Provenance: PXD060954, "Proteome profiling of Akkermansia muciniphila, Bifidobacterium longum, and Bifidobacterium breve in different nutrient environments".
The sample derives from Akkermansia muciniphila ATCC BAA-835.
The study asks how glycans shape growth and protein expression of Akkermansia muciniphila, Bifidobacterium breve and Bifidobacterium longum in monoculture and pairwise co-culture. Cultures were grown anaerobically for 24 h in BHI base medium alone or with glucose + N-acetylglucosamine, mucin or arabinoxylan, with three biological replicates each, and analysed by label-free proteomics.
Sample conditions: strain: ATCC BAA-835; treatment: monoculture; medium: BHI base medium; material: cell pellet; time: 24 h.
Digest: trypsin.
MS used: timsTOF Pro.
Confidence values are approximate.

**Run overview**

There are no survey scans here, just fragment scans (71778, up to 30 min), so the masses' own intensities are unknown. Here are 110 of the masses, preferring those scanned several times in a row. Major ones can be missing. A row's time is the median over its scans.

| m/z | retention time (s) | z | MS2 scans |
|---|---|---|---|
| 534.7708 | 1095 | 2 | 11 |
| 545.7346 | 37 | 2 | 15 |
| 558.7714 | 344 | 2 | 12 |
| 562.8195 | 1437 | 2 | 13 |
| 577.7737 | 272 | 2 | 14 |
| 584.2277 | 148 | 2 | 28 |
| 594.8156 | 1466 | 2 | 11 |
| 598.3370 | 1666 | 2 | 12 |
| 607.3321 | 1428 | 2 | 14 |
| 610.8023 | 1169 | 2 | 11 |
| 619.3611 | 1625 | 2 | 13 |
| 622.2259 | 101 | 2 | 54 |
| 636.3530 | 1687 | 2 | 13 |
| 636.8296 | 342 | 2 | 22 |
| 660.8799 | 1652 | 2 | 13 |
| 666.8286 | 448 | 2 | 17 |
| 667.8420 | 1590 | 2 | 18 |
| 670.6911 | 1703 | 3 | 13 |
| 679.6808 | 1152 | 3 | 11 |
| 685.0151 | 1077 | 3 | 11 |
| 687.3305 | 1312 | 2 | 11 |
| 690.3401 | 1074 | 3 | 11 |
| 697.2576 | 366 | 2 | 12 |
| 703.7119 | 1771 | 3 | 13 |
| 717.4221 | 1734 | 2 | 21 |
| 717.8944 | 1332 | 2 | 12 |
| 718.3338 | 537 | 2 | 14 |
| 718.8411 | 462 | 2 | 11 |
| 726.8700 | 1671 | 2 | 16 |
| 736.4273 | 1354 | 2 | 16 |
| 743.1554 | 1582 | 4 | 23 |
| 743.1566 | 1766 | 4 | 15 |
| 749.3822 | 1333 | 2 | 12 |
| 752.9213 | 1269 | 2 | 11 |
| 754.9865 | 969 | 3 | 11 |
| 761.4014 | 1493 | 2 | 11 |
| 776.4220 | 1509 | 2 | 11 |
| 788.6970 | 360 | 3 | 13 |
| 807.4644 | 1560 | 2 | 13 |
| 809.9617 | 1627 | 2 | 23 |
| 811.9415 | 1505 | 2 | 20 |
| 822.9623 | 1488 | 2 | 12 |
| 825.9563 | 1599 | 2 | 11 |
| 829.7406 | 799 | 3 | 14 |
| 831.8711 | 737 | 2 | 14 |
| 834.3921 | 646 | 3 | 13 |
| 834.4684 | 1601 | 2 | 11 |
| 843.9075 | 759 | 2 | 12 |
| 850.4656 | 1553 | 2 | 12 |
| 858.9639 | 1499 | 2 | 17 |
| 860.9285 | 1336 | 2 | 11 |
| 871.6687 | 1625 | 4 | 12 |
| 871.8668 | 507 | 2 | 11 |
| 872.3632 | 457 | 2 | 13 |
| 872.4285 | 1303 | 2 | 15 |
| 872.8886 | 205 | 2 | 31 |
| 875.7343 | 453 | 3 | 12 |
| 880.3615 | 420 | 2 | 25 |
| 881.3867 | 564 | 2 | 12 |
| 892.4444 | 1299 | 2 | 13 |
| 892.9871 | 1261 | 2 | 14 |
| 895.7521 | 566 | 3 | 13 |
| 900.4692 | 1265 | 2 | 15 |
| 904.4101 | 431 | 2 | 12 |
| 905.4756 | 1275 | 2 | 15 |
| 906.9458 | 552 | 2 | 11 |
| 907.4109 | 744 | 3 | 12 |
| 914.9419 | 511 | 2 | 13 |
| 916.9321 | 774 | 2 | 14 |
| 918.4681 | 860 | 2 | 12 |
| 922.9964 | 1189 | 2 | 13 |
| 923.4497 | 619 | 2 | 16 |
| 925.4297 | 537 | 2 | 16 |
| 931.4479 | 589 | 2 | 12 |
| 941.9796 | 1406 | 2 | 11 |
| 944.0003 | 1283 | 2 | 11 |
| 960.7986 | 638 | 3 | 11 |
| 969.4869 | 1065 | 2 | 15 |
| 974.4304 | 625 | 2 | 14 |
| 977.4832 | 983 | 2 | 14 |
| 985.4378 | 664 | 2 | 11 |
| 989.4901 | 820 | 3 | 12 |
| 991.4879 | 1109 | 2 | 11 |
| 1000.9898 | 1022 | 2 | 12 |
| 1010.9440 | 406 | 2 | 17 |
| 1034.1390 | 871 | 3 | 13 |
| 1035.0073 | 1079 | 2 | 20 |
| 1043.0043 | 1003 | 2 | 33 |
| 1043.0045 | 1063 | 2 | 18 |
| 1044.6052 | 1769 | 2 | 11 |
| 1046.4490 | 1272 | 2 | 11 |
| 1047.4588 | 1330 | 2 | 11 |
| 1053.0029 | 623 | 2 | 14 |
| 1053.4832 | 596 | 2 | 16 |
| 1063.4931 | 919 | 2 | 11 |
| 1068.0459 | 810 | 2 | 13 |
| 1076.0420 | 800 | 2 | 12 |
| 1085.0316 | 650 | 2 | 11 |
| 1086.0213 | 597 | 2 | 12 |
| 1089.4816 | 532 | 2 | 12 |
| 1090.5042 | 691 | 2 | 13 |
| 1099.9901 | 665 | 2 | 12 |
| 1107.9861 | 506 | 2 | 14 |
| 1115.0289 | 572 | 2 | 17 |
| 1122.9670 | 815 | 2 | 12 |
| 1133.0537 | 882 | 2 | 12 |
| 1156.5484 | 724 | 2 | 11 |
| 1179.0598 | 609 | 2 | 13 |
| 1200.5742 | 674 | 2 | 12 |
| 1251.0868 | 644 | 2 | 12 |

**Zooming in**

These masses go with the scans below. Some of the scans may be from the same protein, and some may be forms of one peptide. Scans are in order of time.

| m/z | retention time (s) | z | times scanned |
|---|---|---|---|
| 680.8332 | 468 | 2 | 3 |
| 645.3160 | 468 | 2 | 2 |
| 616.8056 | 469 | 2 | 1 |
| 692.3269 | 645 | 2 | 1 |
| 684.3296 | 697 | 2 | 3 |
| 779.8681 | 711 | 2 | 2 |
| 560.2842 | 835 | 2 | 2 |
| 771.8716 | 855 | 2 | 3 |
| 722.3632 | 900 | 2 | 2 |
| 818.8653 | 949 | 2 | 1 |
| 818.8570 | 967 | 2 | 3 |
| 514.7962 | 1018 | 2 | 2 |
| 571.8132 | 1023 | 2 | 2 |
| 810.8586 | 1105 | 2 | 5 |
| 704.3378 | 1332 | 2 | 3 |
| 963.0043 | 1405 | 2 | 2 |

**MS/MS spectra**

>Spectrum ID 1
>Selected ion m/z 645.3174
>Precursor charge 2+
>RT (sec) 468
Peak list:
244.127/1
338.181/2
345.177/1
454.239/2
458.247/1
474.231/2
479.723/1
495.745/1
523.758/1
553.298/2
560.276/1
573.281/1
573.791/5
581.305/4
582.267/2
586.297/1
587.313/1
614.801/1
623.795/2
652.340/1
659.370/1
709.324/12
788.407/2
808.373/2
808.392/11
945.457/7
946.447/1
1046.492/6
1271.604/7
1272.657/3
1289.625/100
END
First choice: GSVTHVQENYR, 0.90
Source protein: Aldo/keto reductase (Amuc_1775, B2UMN7)
Peak annotations: 338.181 y2+ | 709.324 y5+ | 808.392 y6+ | 945.457 y7+ | 1046.492 y8+ | 523.758 y8++ | 573.281 y9++ | 244.127 b3+ | 345.177 b4+ | 581.305 b6+ | 1289.625 precursor+

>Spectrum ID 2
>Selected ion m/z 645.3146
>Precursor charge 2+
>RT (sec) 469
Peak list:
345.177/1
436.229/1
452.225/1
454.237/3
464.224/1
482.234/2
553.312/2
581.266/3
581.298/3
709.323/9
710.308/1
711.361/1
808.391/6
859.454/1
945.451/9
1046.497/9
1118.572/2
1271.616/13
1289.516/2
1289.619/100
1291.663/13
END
Same precursor as scan 1 and at about the same time. Recurring here: that scan's b4+, b6+, y5+, y6+, y7+ and y8+.
First choice: GSVTHVQENYR, 0.99
Source protein: Aldo/keto reductase (Amuc_1775, B2UMN7)
Peak annotations: 452.225 y3+ | 581.266 y4+ | 709.323 y5+ | 808.391 y6+ | 945.451 y7+ | 1046.497 y8+ | 345.177 b4+ | 482.234 b5+ | 581.298 b6+ | 464.224 b5-H2O+ | 454.237 a5+ | 1289.619 precursor+

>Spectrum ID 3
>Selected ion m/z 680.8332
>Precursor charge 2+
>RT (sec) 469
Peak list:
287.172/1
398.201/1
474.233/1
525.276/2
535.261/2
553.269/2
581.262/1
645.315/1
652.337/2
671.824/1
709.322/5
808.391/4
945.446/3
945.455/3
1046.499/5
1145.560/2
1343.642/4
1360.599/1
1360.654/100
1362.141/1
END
Compared with scan 1, the neutral mass is about 71.03 Da heavier. Shared peaks include that scan's y5+, y6+, y7+ and y8+. Moved by the same mass: scan 1's b6+ to 652.337 (b7+ here).
First choice: AGSVTHVQENYR, 0.99
Source protein: Aldo/keto reductase (Amuc_1775, B2UMN7)
Peak annotations: 581.262 y4+ | 709.322 y5+ | 808.391 y6+ | 945.455 y7+ | 1046.499 y8+ | 1145.560 y9+ | 645.315 y11++ | 553.269 b6+ | 652.337 b7+ | 398.201 b5-H2O+ | 535.261 b6-H2O+ | 525.276 a6+ | 671.824 precursor-H2O++ | 1360.654 precursor+

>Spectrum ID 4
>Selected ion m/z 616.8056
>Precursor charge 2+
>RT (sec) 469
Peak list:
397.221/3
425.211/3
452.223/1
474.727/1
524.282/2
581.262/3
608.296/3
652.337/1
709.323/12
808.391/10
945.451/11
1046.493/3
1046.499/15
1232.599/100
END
Against scan 2, this peptide measures about 57.02 Da lighter. Shared peaks include that scan's y3+, y4+, y5+, y6+, y7+ and y8+. Moved by the same mass: scan 2's b5+ to 425.211 (b4+ here), b6+ to 524.282 (b5+ here).
First choice: SVTHVQENYR, 0.99
Source protein: Aldo/keto reductase (Amuc_1775, B2UMN7)
Peak annotations: 452.223 y3+ | 581.262 y4+ | 709.323 y5+ | 808.391 y6+ | 945.451 y7+ | 1046.499 y8+ | 425.211 b4+ | 524.282 b5+ | 652.337 b6+ | 608.296 precursor-NH3++ | 1232.599 precursor+

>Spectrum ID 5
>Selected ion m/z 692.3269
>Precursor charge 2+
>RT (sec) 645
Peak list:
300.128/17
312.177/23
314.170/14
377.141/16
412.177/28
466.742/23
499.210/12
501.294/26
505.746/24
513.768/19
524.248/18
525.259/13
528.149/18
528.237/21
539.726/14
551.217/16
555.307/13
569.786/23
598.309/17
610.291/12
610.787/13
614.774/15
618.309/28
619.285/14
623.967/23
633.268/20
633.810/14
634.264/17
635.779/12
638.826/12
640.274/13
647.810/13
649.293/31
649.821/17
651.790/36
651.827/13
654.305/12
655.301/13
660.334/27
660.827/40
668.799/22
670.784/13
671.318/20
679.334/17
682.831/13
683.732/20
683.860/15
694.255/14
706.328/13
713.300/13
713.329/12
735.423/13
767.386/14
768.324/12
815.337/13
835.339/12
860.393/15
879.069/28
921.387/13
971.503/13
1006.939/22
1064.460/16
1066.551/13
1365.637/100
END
First choice: M[Oxidation]EHSVIFPDHR, 0.90
Source protein: Aldo/keto reductase (Amuc_1775, B2UMN7)
Peak annotations: 312.177 y2+ | 524.248 y4+ | 671.318 y5+ | 713.329 b6+ | 860.393 b7+ | 654.305 y5-NH3+ | 767.386 y6-NH3+ | 610.291 y10-NH3++ | 610.787 y10-NH3++ iso1

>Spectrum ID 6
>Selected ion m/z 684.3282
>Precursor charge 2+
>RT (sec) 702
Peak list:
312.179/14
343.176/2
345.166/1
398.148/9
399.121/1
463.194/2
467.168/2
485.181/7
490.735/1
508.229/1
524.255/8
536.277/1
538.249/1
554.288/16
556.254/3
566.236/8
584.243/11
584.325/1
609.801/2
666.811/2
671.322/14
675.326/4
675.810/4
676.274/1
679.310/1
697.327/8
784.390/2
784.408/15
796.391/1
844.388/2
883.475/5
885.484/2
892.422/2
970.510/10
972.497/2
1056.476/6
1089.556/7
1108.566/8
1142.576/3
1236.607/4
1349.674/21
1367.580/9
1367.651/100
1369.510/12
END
Against scan 5, this peptide measures about 16.00 Da lighter. Shared peaks include that scan's y2+, y4+ and y5+. Shifted by that mass: scan 5's b6+ to 697.327, b7+ to 844.388.
First choice: MEHSVIFPDHR, 0.99
Source protein: Aldo/keto reductase (Amuc_1775, B2UMN7)
Peak annotations: 312.179 y2+ | 524.255 y4+ | 671.322 y5+ | 784.408 y6+ | 883.475 y7+ | 970.510 y8+ | 554.288 y9++ | 1236.607 y10+ | 398.148 b3+ | 485.181 b4+ | 584.243 b5+ | 697.327 b6+ | 844.388 b7+ | 1056.476 b9+ | 1089.556 y9-H2O+ | 609.801 y10-H2O++ | 467.168 b4-H2O+ | 566.236 b5-H2O+ | 556.254 a5+ | 675.326 precursor-H2O++ | 675.810 precursor-NH3++ | 1367.651 precursor+

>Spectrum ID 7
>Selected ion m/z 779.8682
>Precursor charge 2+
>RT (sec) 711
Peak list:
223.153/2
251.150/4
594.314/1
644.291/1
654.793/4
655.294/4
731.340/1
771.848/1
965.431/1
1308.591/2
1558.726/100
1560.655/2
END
First choice: HLPVM[Oxidation]AYSPADEGR, 0.45; alternatively HIPVM[Oxidation]AYSPADEGR, 0.45
The sequence fits with Ile and with Leu.
Source protein: Aldo/keto reductase (Amuc_1775, B2UMN7)
Peak annotations for the first candidate: 644.291 y6+ | 731.340 y7+ | 965.431 y9+ | 1308.591 y12+ | 654.793 y12++ | 251.150 b2+ | 594.314 b5+ | 655.294 b12-H2O++ | 223.153 a2+ | 1558.726 precursor+

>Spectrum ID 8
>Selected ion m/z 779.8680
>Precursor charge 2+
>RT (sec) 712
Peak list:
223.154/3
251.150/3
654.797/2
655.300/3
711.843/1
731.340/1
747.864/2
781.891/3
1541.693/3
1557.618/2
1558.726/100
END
First choice: HLPVM[Oxidation]AYSPADEGR, 0.30; alternatively HIPVM[Oxidation]AYSPADEGR, 0.30
The sequence fits with Ile and with Leu.
Source protein: Aldo/keto reductase (Amuc_1775, B2UMN7), if the peptide is right
Peak annotations for the first candidate: 731.340 y7+ | 654.797 y12++ | 251.150 b2+ | 655.300 b12-H2O++ | 223.154 a2+ | 1558.726 precursor+

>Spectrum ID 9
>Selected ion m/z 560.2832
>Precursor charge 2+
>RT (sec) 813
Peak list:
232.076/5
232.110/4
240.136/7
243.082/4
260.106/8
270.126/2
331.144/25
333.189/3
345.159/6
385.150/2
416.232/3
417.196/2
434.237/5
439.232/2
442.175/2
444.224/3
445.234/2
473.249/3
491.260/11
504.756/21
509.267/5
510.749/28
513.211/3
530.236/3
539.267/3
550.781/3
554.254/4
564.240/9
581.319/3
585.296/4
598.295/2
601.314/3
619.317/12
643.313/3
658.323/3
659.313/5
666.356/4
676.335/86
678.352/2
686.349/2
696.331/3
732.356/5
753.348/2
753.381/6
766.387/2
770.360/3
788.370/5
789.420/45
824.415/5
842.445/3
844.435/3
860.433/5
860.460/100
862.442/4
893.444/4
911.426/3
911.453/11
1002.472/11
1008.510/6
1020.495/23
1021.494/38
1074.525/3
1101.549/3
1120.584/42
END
First choice: VC[Carbamidomethyl]ALGQGTWK, 0.99
Source protein: Aldo/keto reductase (Amuc_1775, B2UMN7)
Peak annotations: 333.189 y2+ | 434.237 y3+ | 491.260 y4+ | 619.317 y5+ | 676.335 y6+ | 789.420 y7+ | 860.460 y8+ | 1020.495 y9+ | 510.749 y9++ | 260.106 b2+ | 331.144 b3+ | 444.224 b4+ | 416.232 y3-H2O+ | 473.249 y4-H2O+ | 601.314 y5-H2O+ | 658.323 y6-H2O+ | 659.313 y6-NH3+ | 842.445 y8-H2O+ | 1002.472 y9-H2O+ | 770.360 b8-NH3+ | 232.110 a2+ | 232.076 internal C[Carbamidomethyl]A | 345.159 internal C[Carbamidomethyl]AL

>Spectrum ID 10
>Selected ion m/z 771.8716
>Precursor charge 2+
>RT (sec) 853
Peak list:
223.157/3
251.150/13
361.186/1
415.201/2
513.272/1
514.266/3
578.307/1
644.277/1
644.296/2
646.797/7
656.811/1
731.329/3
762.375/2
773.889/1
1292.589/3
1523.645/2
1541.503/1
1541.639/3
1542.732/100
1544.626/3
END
First choice: HLPVMAYSPADEGR, 0.45; alternatively HIPVMAYSPADEGR, 0.45
The sequence fits with Ile and with Leu.
Source protein: Aldo/keto reductase (Amuc_1775, B2UMN7)
Peak annotations for the first candidate: 361.186 y3+ | 644.296 y6+ | 731.329 y7+ | 1292.589 y12+ | 646.797 y12++ | 251.150 b2+ | 578.307 b5+ | 223.157 a2+ | 1542.732 precursor+

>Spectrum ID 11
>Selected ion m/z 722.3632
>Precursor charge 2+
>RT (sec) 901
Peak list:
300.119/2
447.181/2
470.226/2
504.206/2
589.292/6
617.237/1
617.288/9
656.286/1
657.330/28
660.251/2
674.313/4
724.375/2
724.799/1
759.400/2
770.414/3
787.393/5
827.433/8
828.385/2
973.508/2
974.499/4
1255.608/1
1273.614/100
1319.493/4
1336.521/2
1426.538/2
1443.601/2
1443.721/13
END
First choice: VENALRSGNAGEAR, 0.35
Source protein: Cobalamin biosynthesis protein CobD (cobD, B2UM56), if the peptide is right
Peak annotations: 617.288 y6+ | 674.313 y7+ | 770.414 b7+ | 827.433 b8+ | 1443.721 precursor+

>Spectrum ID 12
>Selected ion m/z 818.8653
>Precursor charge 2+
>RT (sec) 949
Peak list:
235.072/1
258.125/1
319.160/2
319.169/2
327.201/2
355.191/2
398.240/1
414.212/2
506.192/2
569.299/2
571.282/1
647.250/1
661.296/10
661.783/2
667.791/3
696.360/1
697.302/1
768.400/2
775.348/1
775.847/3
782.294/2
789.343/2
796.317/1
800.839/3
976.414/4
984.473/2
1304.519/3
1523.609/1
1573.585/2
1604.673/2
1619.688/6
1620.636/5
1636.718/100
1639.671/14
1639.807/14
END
First choice: AWGVSNM[Oxidation]DVPEMER, 0.45
Source protein: Aldo/keto reductase (Amuc_1775, B2UMN7), if the peptide is right
Peak annotations: 661.296 y5+ | 661.783 y11++ | 258.125 b2+ | 414.212 b4+ | 976.414 b9+

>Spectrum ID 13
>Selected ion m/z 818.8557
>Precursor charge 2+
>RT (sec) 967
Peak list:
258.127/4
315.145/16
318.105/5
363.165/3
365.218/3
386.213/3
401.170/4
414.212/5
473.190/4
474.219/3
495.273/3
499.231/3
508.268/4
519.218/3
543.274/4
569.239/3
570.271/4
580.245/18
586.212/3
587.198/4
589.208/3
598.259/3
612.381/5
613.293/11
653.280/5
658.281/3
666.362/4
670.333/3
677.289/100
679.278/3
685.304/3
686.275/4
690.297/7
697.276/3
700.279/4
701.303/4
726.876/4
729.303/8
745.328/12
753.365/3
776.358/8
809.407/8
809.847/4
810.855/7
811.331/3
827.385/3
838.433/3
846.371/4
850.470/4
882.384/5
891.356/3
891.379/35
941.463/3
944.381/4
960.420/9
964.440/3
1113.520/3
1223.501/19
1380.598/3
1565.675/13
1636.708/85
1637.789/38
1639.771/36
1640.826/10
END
First choice: AWGVSNMDVPEM[Oxidation]ER, 0.99
Source protein: Aldo/keto reductase (Amuc_1775, B2UMN7)
Peak annotations: 580.245 y4+ | 677.289 y5+ | 776.358 y6+ | 891.379 y7+ | 1223.501 y10+ | 690.297 y12++ | 1565.675 y13+ | 258.127 b2+ | 315.145 b3+ | 414.212 b4+ | 960.420 b9+ | 613.293 y5-CH4SO+ | 827.385 y7-CH4SO+ | 653.280 y11-NH3++ | 598.259 b6-NH3+ | 729.303 b7-NH3+ | 809.847 precursor-H2O++ | 1636.708 precursor+

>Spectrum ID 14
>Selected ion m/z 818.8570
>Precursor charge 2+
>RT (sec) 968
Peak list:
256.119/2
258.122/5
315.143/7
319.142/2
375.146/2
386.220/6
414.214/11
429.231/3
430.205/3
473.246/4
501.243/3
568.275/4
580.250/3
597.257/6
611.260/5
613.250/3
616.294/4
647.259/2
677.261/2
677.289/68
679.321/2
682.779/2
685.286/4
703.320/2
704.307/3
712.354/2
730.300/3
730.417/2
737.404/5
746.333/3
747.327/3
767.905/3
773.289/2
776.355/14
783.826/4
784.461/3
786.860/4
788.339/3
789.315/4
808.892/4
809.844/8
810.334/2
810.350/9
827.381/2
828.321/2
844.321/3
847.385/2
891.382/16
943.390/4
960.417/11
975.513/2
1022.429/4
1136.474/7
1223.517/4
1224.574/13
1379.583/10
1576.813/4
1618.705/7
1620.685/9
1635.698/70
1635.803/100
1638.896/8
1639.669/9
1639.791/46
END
The same precursor as scan 13 and at about the same time. Recurring here: that scan's b2+, b3+, b4+, b9+, y5+, y6+, y7+ and y10+.
First choice: AWGVSNMDVPEM[Oxidation]ER, 0.99
Source protein: Aldo/keto reductase (Amuc_1775, B2UMN7)
Peak annotations: 677.289 y5+ | 776.355 y6+ | 891.382 y7+ | 1022.429 y8+ | 1136.474 y9+ | 1223.517 y10+ | 1379.583 y12+ | 258.122 b2+ | 315.143 b3+ | 414.214 b4+ | 501.243 b5+ | 746.333 b7+ | 960.417 b9+ | 712.354 y6-CH4SO+ | 827.381 y7-CH4SO+ | 844.321 b8-NH3+ | 943.390 b9-NH3+ | 473.246 a5+ | 786.860 precursor-CH4SO++ | 809.844 precursor-H2O++ | 810.350 precursor-NH3++ | 430.205 internal WGVS

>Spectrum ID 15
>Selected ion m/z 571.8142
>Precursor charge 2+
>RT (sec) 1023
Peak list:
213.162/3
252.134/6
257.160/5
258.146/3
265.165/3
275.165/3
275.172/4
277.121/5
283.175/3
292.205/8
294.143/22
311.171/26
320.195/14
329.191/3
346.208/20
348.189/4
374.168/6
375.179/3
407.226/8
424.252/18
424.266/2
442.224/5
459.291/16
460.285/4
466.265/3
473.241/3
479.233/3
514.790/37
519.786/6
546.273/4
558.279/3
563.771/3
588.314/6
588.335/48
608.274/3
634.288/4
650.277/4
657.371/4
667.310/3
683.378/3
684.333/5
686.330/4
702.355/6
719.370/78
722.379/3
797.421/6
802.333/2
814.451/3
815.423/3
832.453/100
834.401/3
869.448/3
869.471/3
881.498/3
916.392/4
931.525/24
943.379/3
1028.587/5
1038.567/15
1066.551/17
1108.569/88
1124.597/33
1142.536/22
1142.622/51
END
First choice: NPVLMEIAQK, 0.99
Source protein: Aldo/keto reductase (Amuc_1775, B2UMN7)
Peak annotations: 275.172 y2+ | 346.208 y3+ | 459.291 y4+ | 588.335 y5+ | 719.370 y6+ | 832.453 y7+ | 931.525 y8+ | 466.265 y8++ | 1028.587 y9+ | 514.790 y9++ | 311.171 b3+ | 424.252 b4+ | 684.333 b6+ | 797.421 b7+ | 257.160 y2-H2O+ | 258.146 y2-NH3+ | 702.355 y6-NH3+ | 814.451 y7-H2O+ | 815.423 y7-NH3+ | 294.143 b3-NH3+ | 407.226 b4-NH3+ | 667.310 b6-NH3+ | 283.175 a3+ | 1142.622 precursor+ | 473.241 internal VLME | 683.378 internal PVLMEI

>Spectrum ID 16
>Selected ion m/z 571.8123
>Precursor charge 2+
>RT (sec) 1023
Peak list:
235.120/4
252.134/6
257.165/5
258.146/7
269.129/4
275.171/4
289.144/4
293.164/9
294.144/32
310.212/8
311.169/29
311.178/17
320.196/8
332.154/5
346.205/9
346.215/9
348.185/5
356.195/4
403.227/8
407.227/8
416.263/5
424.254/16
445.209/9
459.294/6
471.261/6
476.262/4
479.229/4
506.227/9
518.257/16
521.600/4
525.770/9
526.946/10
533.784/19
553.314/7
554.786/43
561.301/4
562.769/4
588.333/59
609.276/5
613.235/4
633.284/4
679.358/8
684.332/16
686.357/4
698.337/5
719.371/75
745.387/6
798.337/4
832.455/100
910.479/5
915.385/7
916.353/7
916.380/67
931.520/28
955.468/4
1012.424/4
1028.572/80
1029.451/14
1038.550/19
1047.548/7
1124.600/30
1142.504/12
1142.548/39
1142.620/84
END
The same precursor as scan 15 and at about the same time. Recurring here: scan 15's y2+, y3+, y4+, y5+, y6+, y7+, y8+ and y9+.
First choice: NPVLMEIAQK, 0.99
Source protein: Aldo/keto reductase (Amuc_1775, B2UMN7)
Peak annotations: 275.171 y2+ | 346.205 y3+ | 459.294 y4+ | 588.333 y5+ | 719.371 y6+ | 832.455 y7+ | 931.520 y8+ | 1028.572 y9+ | 311.169 b3+ | 424.254 b4+ | 684.332 b6+ | 258.146 y2-NH3+ | 293.164 b3-H2O+ | 294.144 b3-NH3+ | 407.227 b4-NH3+ | 1142.620 precursor+ | 310.212 internal PVL | 445.209 internal MEIA

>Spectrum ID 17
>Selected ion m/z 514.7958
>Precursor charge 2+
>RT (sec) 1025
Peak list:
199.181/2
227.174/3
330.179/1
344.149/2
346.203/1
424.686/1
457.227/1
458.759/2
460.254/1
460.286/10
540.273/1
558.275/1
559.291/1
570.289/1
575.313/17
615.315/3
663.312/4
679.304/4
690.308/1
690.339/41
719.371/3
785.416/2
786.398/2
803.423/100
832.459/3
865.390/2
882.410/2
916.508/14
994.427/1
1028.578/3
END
Compared with scan 16, this peptide measures about 114.03 Da lighter. The peaks in common include that scan's y3+, y6+ and y7+. Shifted by that mass: scan 16's b6+ to 570.289 (b5+ here).
First choice: PVLMEIAQK, 0.65
Source protein: Aldo/keto reductase (Amuc_1775, B2UMN7), if the peptide is right
Peak annotations: 346.203 y3+ | 719.371 y6+ | 832.459 y7+ | 570.289 b5+ | 1028.578 precursor+

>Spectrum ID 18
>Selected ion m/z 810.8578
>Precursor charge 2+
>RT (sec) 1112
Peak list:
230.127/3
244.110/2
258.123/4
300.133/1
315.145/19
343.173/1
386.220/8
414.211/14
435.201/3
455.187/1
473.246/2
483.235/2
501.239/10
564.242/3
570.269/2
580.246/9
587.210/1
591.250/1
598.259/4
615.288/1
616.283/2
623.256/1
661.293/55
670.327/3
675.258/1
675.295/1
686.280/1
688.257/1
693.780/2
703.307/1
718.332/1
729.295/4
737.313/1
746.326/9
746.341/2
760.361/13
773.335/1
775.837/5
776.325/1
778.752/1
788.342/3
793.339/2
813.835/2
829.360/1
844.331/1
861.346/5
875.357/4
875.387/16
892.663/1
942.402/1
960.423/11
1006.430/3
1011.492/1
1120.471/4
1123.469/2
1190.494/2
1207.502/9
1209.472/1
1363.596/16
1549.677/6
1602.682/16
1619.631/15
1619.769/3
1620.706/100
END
Compared with scan 13, this peptide measures about 16.00 Da lighter. Shared peaks include that scan's b2+, b3+, b4+ and b9+. Moved by the same mass: scan 13's y4+ to 564.242, y5+ to 661.293, y6+ to 760.361, y7+ to 875.387, y10+ to 1207.502.
First choice: AWGVSNMDVPEMER, 0.99
Source protein: Aldo/keto reductase (Amuc_1775, B2UMN7)
Peak annotations: 435.201 y3+ | 564.242 y4+ | 661.293 y5+ | 760.361 y6+ | 875.387 y7+ | 1006.430 y8+ | 1120.471 y9+ | 1207.502 y10+ | 1363.596 y12+ | 1549.677 y13+ | 258.123 b2+ | 315.145 b3+ | 414.211 b4+ | 501.239 b5+ | 615.288 b6+ | 746.326 b7+ | 861.346 b8+ | 960.423 b9+ | 483.235 b5-H2O+ | 598.259 b6-NH3+ | 729.295 b7-NH3+ | 844.331 b8-NH3+ | 942.402 b9-H2O+ | 230.127 a2+ | 386.220 a4+ | 473.246 a5+ | 718.332 a7+ | 1620.706 precursor+ | 343.173 internal WGV

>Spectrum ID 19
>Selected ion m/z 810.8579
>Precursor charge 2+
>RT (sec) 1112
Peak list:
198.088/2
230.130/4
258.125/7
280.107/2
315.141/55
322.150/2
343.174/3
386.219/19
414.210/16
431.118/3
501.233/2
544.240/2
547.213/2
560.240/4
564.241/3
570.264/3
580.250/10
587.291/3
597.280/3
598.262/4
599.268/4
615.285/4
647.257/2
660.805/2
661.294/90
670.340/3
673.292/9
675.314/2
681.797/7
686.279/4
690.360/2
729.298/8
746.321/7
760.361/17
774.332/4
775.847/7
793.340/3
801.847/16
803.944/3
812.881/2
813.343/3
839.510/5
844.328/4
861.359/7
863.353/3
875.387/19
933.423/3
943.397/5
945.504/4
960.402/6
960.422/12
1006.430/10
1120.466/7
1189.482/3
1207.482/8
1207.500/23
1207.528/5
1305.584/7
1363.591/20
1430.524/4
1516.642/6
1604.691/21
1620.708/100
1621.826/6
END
Same precursor as scan 18 and at about the same time. Recurring here: that scan's y4+, y5+, y6+, y7+, y8+, y9+, y10+ and y12+.
First choice: AWGVSNMDVPEMER, 0.99
Source protein: Aldo/keto reductase (Amuc_1775, B2UMN7)
Peak annotations: 564.241 y4+ | 661.294 y5+ | 760.361 y6+ | 875.387 y7+ | 1006.430 y8+ | 1120.466 y9+ | 1207.500 y10+ | 1363.591 y12+ | 258.125 b2+ | 315.141 b3+ | 414.210 b4+ | 501.233 b5+ | 615.285 b6+ | 746.321 b7+ | 861.359 b8+ | 960.422 b9+ | 547.213 y4-NH3+ | 1189.482 y10-H2O+ | 673.292 y12-H2O++ | 597.280 b6-H2O+ | 598.262 b6-NH3+ | 729.298 b7-NH3+ | 844.328 b8-NH3+ | 943.397 b9-NH3+ | 230.130 a2+ | 386.219 a4+ | 587.291 a6+ | 801.847 precursor-H2O++ | 1620.708 precursor+ | 343.174 internal WGV

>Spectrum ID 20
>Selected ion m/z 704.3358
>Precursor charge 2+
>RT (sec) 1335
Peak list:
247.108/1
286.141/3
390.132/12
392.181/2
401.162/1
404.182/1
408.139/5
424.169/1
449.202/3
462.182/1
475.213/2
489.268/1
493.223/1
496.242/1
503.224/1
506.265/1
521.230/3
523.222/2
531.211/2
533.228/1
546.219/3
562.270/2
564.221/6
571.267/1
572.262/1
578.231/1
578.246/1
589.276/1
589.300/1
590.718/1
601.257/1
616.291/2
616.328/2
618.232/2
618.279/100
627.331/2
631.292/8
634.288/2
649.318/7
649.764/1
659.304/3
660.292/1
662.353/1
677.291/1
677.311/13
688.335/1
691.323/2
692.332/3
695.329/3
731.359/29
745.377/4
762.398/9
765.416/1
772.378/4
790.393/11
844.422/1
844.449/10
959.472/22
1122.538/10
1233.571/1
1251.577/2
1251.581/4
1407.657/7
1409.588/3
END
First choice: GVEYDLLPWC[Carbamidomethyl]R, 0.99
Source protein: Aldo/keto reductase (Amuc_1775, B2UMN7)
Peak annotations: 521.230 y3+ | 618.279 y4+ | 731.359 y5+ | 844.449 y6+ | 959.472 y7+ | 1122.538 y8+ | 1251.581 y9+ | 286.141 b3+ | 449.202 b4+ | 564.221 b5+ | 677.311 b6+ | 790.393 b7+ | 1233.571 b10+ | 601.257 y4-NH3+ | 546.219 b5-H2O+ | 659.304 b6-H2O+ | 772.378 b7-H2O+ | 649.318 a6+ | 762.398 a7+ | 695.329 precursor-H2O++ | 390.132 internal EYD-H2O | 392.181 internal VEY | 408.139 internal EYD

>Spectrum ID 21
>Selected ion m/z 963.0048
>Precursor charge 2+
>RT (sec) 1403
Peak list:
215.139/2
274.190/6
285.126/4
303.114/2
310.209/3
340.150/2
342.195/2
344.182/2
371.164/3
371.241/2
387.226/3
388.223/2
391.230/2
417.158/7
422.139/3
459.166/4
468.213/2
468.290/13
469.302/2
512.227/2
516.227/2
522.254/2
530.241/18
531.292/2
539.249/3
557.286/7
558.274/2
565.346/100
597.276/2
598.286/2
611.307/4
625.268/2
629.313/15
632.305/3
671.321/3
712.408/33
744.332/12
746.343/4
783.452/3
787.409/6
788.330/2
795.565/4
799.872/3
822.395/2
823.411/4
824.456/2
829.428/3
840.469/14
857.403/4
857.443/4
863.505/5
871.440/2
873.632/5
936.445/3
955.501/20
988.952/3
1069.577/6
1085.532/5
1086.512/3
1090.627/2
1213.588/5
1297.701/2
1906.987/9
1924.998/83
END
First choice: LTAEDVDLLDGAFPPPVR, 0.99
Source protein: Aldo/keto reductase (Amuc_1775, B2UMN7)
Peak annotations: 274.190 y2+ | 371.241 y3+ | 468.290 y4+ | 565.346 y5+ | 712.408 y6+ | 783.452 y7+ | 840.469 y8+ | 955.501 y9+ | 215.139 b2+ | 530.241 b5+ | 629.313 b6+ | 744.332 b7+ | 1085.532 b10+ | 1213.588 b12+ | 512.227 b5-H2O+ | 611.307 b6-H2O+ | 1924.998 precursor+ | 391.230 internal PPPV | 417.158 internal TAED

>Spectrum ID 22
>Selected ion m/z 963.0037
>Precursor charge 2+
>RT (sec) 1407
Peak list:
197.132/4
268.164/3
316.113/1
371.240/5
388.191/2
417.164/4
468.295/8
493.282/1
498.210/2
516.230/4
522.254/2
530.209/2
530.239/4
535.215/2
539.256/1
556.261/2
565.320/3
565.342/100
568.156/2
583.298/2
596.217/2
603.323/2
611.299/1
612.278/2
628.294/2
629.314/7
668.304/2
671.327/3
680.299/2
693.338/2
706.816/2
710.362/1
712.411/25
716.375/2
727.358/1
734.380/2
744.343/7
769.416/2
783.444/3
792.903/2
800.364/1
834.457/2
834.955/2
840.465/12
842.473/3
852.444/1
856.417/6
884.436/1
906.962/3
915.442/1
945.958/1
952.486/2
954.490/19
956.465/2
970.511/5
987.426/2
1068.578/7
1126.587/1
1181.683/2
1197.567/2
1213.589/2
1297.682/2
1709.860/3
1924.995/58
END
Same precursor as scan 21 and at about the same time. Recurring here: that scan's b7+, b12+, y3+, y4+, y5+, y6+, y7+ and y8+.
First choice: LTAEDVDLLDGAFPPPVR, 0.99
Source protein: Aldo/keto reductase (Amuc_1775, B2UMN7)
Peak annotations: 371.240 y3+ | 468.295 y4+ | 565.342 y5+ | 712.411 y6+ | 783.444 y7+ | 840.465 y8+ | 1068.578 y10+ | 1181.683 y11+ | 530.239 b5+ | 629.314 b6+ | 744.343 b7+ | 970.511 b9+ | 1213.589 b12+ | 197.132 b2-H2O+ | 268.164 b3-H2O+ | 611.299 b6-H2O+ | 952.486 b9-H2O+ | 954.490 precursor-NH3++ | 1924.995 precursor+ | 316.113 internal AED

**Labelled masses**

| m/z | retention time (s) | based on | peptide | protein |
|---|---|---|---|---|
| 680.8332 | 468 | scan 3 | AGSVTHVQENYR | Aldo/keto reductase (B2UMN7) |
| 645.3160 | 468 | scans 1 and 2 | GSVTHVQENYR | Aldo/keto reductase (B2UMN7) |
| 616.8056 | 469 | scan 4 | SVTHVQENYR | Aldo/keto reductase (B2UMN7) |
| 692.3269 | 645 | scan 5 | M[Oxidation]EHSVIFPDHR | Aldo/keto reductase (B2UMN7) |
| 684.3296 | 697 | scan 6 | MEHSVIFPDHR | Aldo/keto reductase (B2UMN7) |
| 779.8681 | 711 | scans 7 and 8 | HLPVM[Oxidation]AYSPADEGR (I or L uncertain) | Aldo/keto reductase (B2UMN7) |
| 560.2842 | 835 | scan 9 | VC[Carbamidomethyl]ALGQGTWK | Aldo/keto reductase (B2UMN7) |
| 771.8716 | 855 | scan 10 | HLPVMAYSPADEGR (I or L uncertain) | Aldo/keto reductase (B2UMN7) |
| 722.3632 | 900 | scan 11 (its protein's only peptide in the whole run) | VENALRSGNAGEAR (only a guess) | cobD, if the peptide is right (rests on one peptide) |
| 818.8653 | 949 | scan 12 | AWGVSNM[Oxidation]DVPEMER (only a guess) | Aldo/keto reductase (B2UMN7), if the peptide is right |
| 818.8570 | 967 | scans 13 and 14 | AWGVSNMDVPEM[Oxidation]ER | Aldo/keto reductase (B2UMN7) |
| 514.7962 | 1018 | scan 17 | PVLMEIAQK (uncertain) | Aldo/keto reductase (B2UMN7), if the peptide is right |
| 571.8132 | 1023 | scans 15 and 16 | NPVLMEIAQK | Aldo/keto reductase (B2UMN7) |
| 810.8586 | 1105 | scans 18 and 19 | AWGVSNMDVPEMER | Aldo/keto reductase (B2UMN7) |
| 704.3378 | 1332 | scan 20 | GVEYDLLPWC[Carbamidomethyl]R | Aldo/keto reductase (B2UMN7) |
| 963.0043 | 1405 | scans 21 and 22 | LTAEDVDLLDGAFPPPVR | Aldo/keto reductase (B2UMN7) |

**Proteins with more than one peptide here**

- Scans 1, 2, 3, 4, 5, 6, 7, 9, 10, 13, 14, 15, 16, 18, 19, 20, 21 and 22: 10 peptides of Aldo/keto reductase (Amuc_1775, B2UMN7). These scans cover residues 2-12, 14-23, 135-148, 171-181, 184-197, 201-210, 235-246 and 252-269 of its 276 residues. Scans 8, 12 and 17 may belong here too.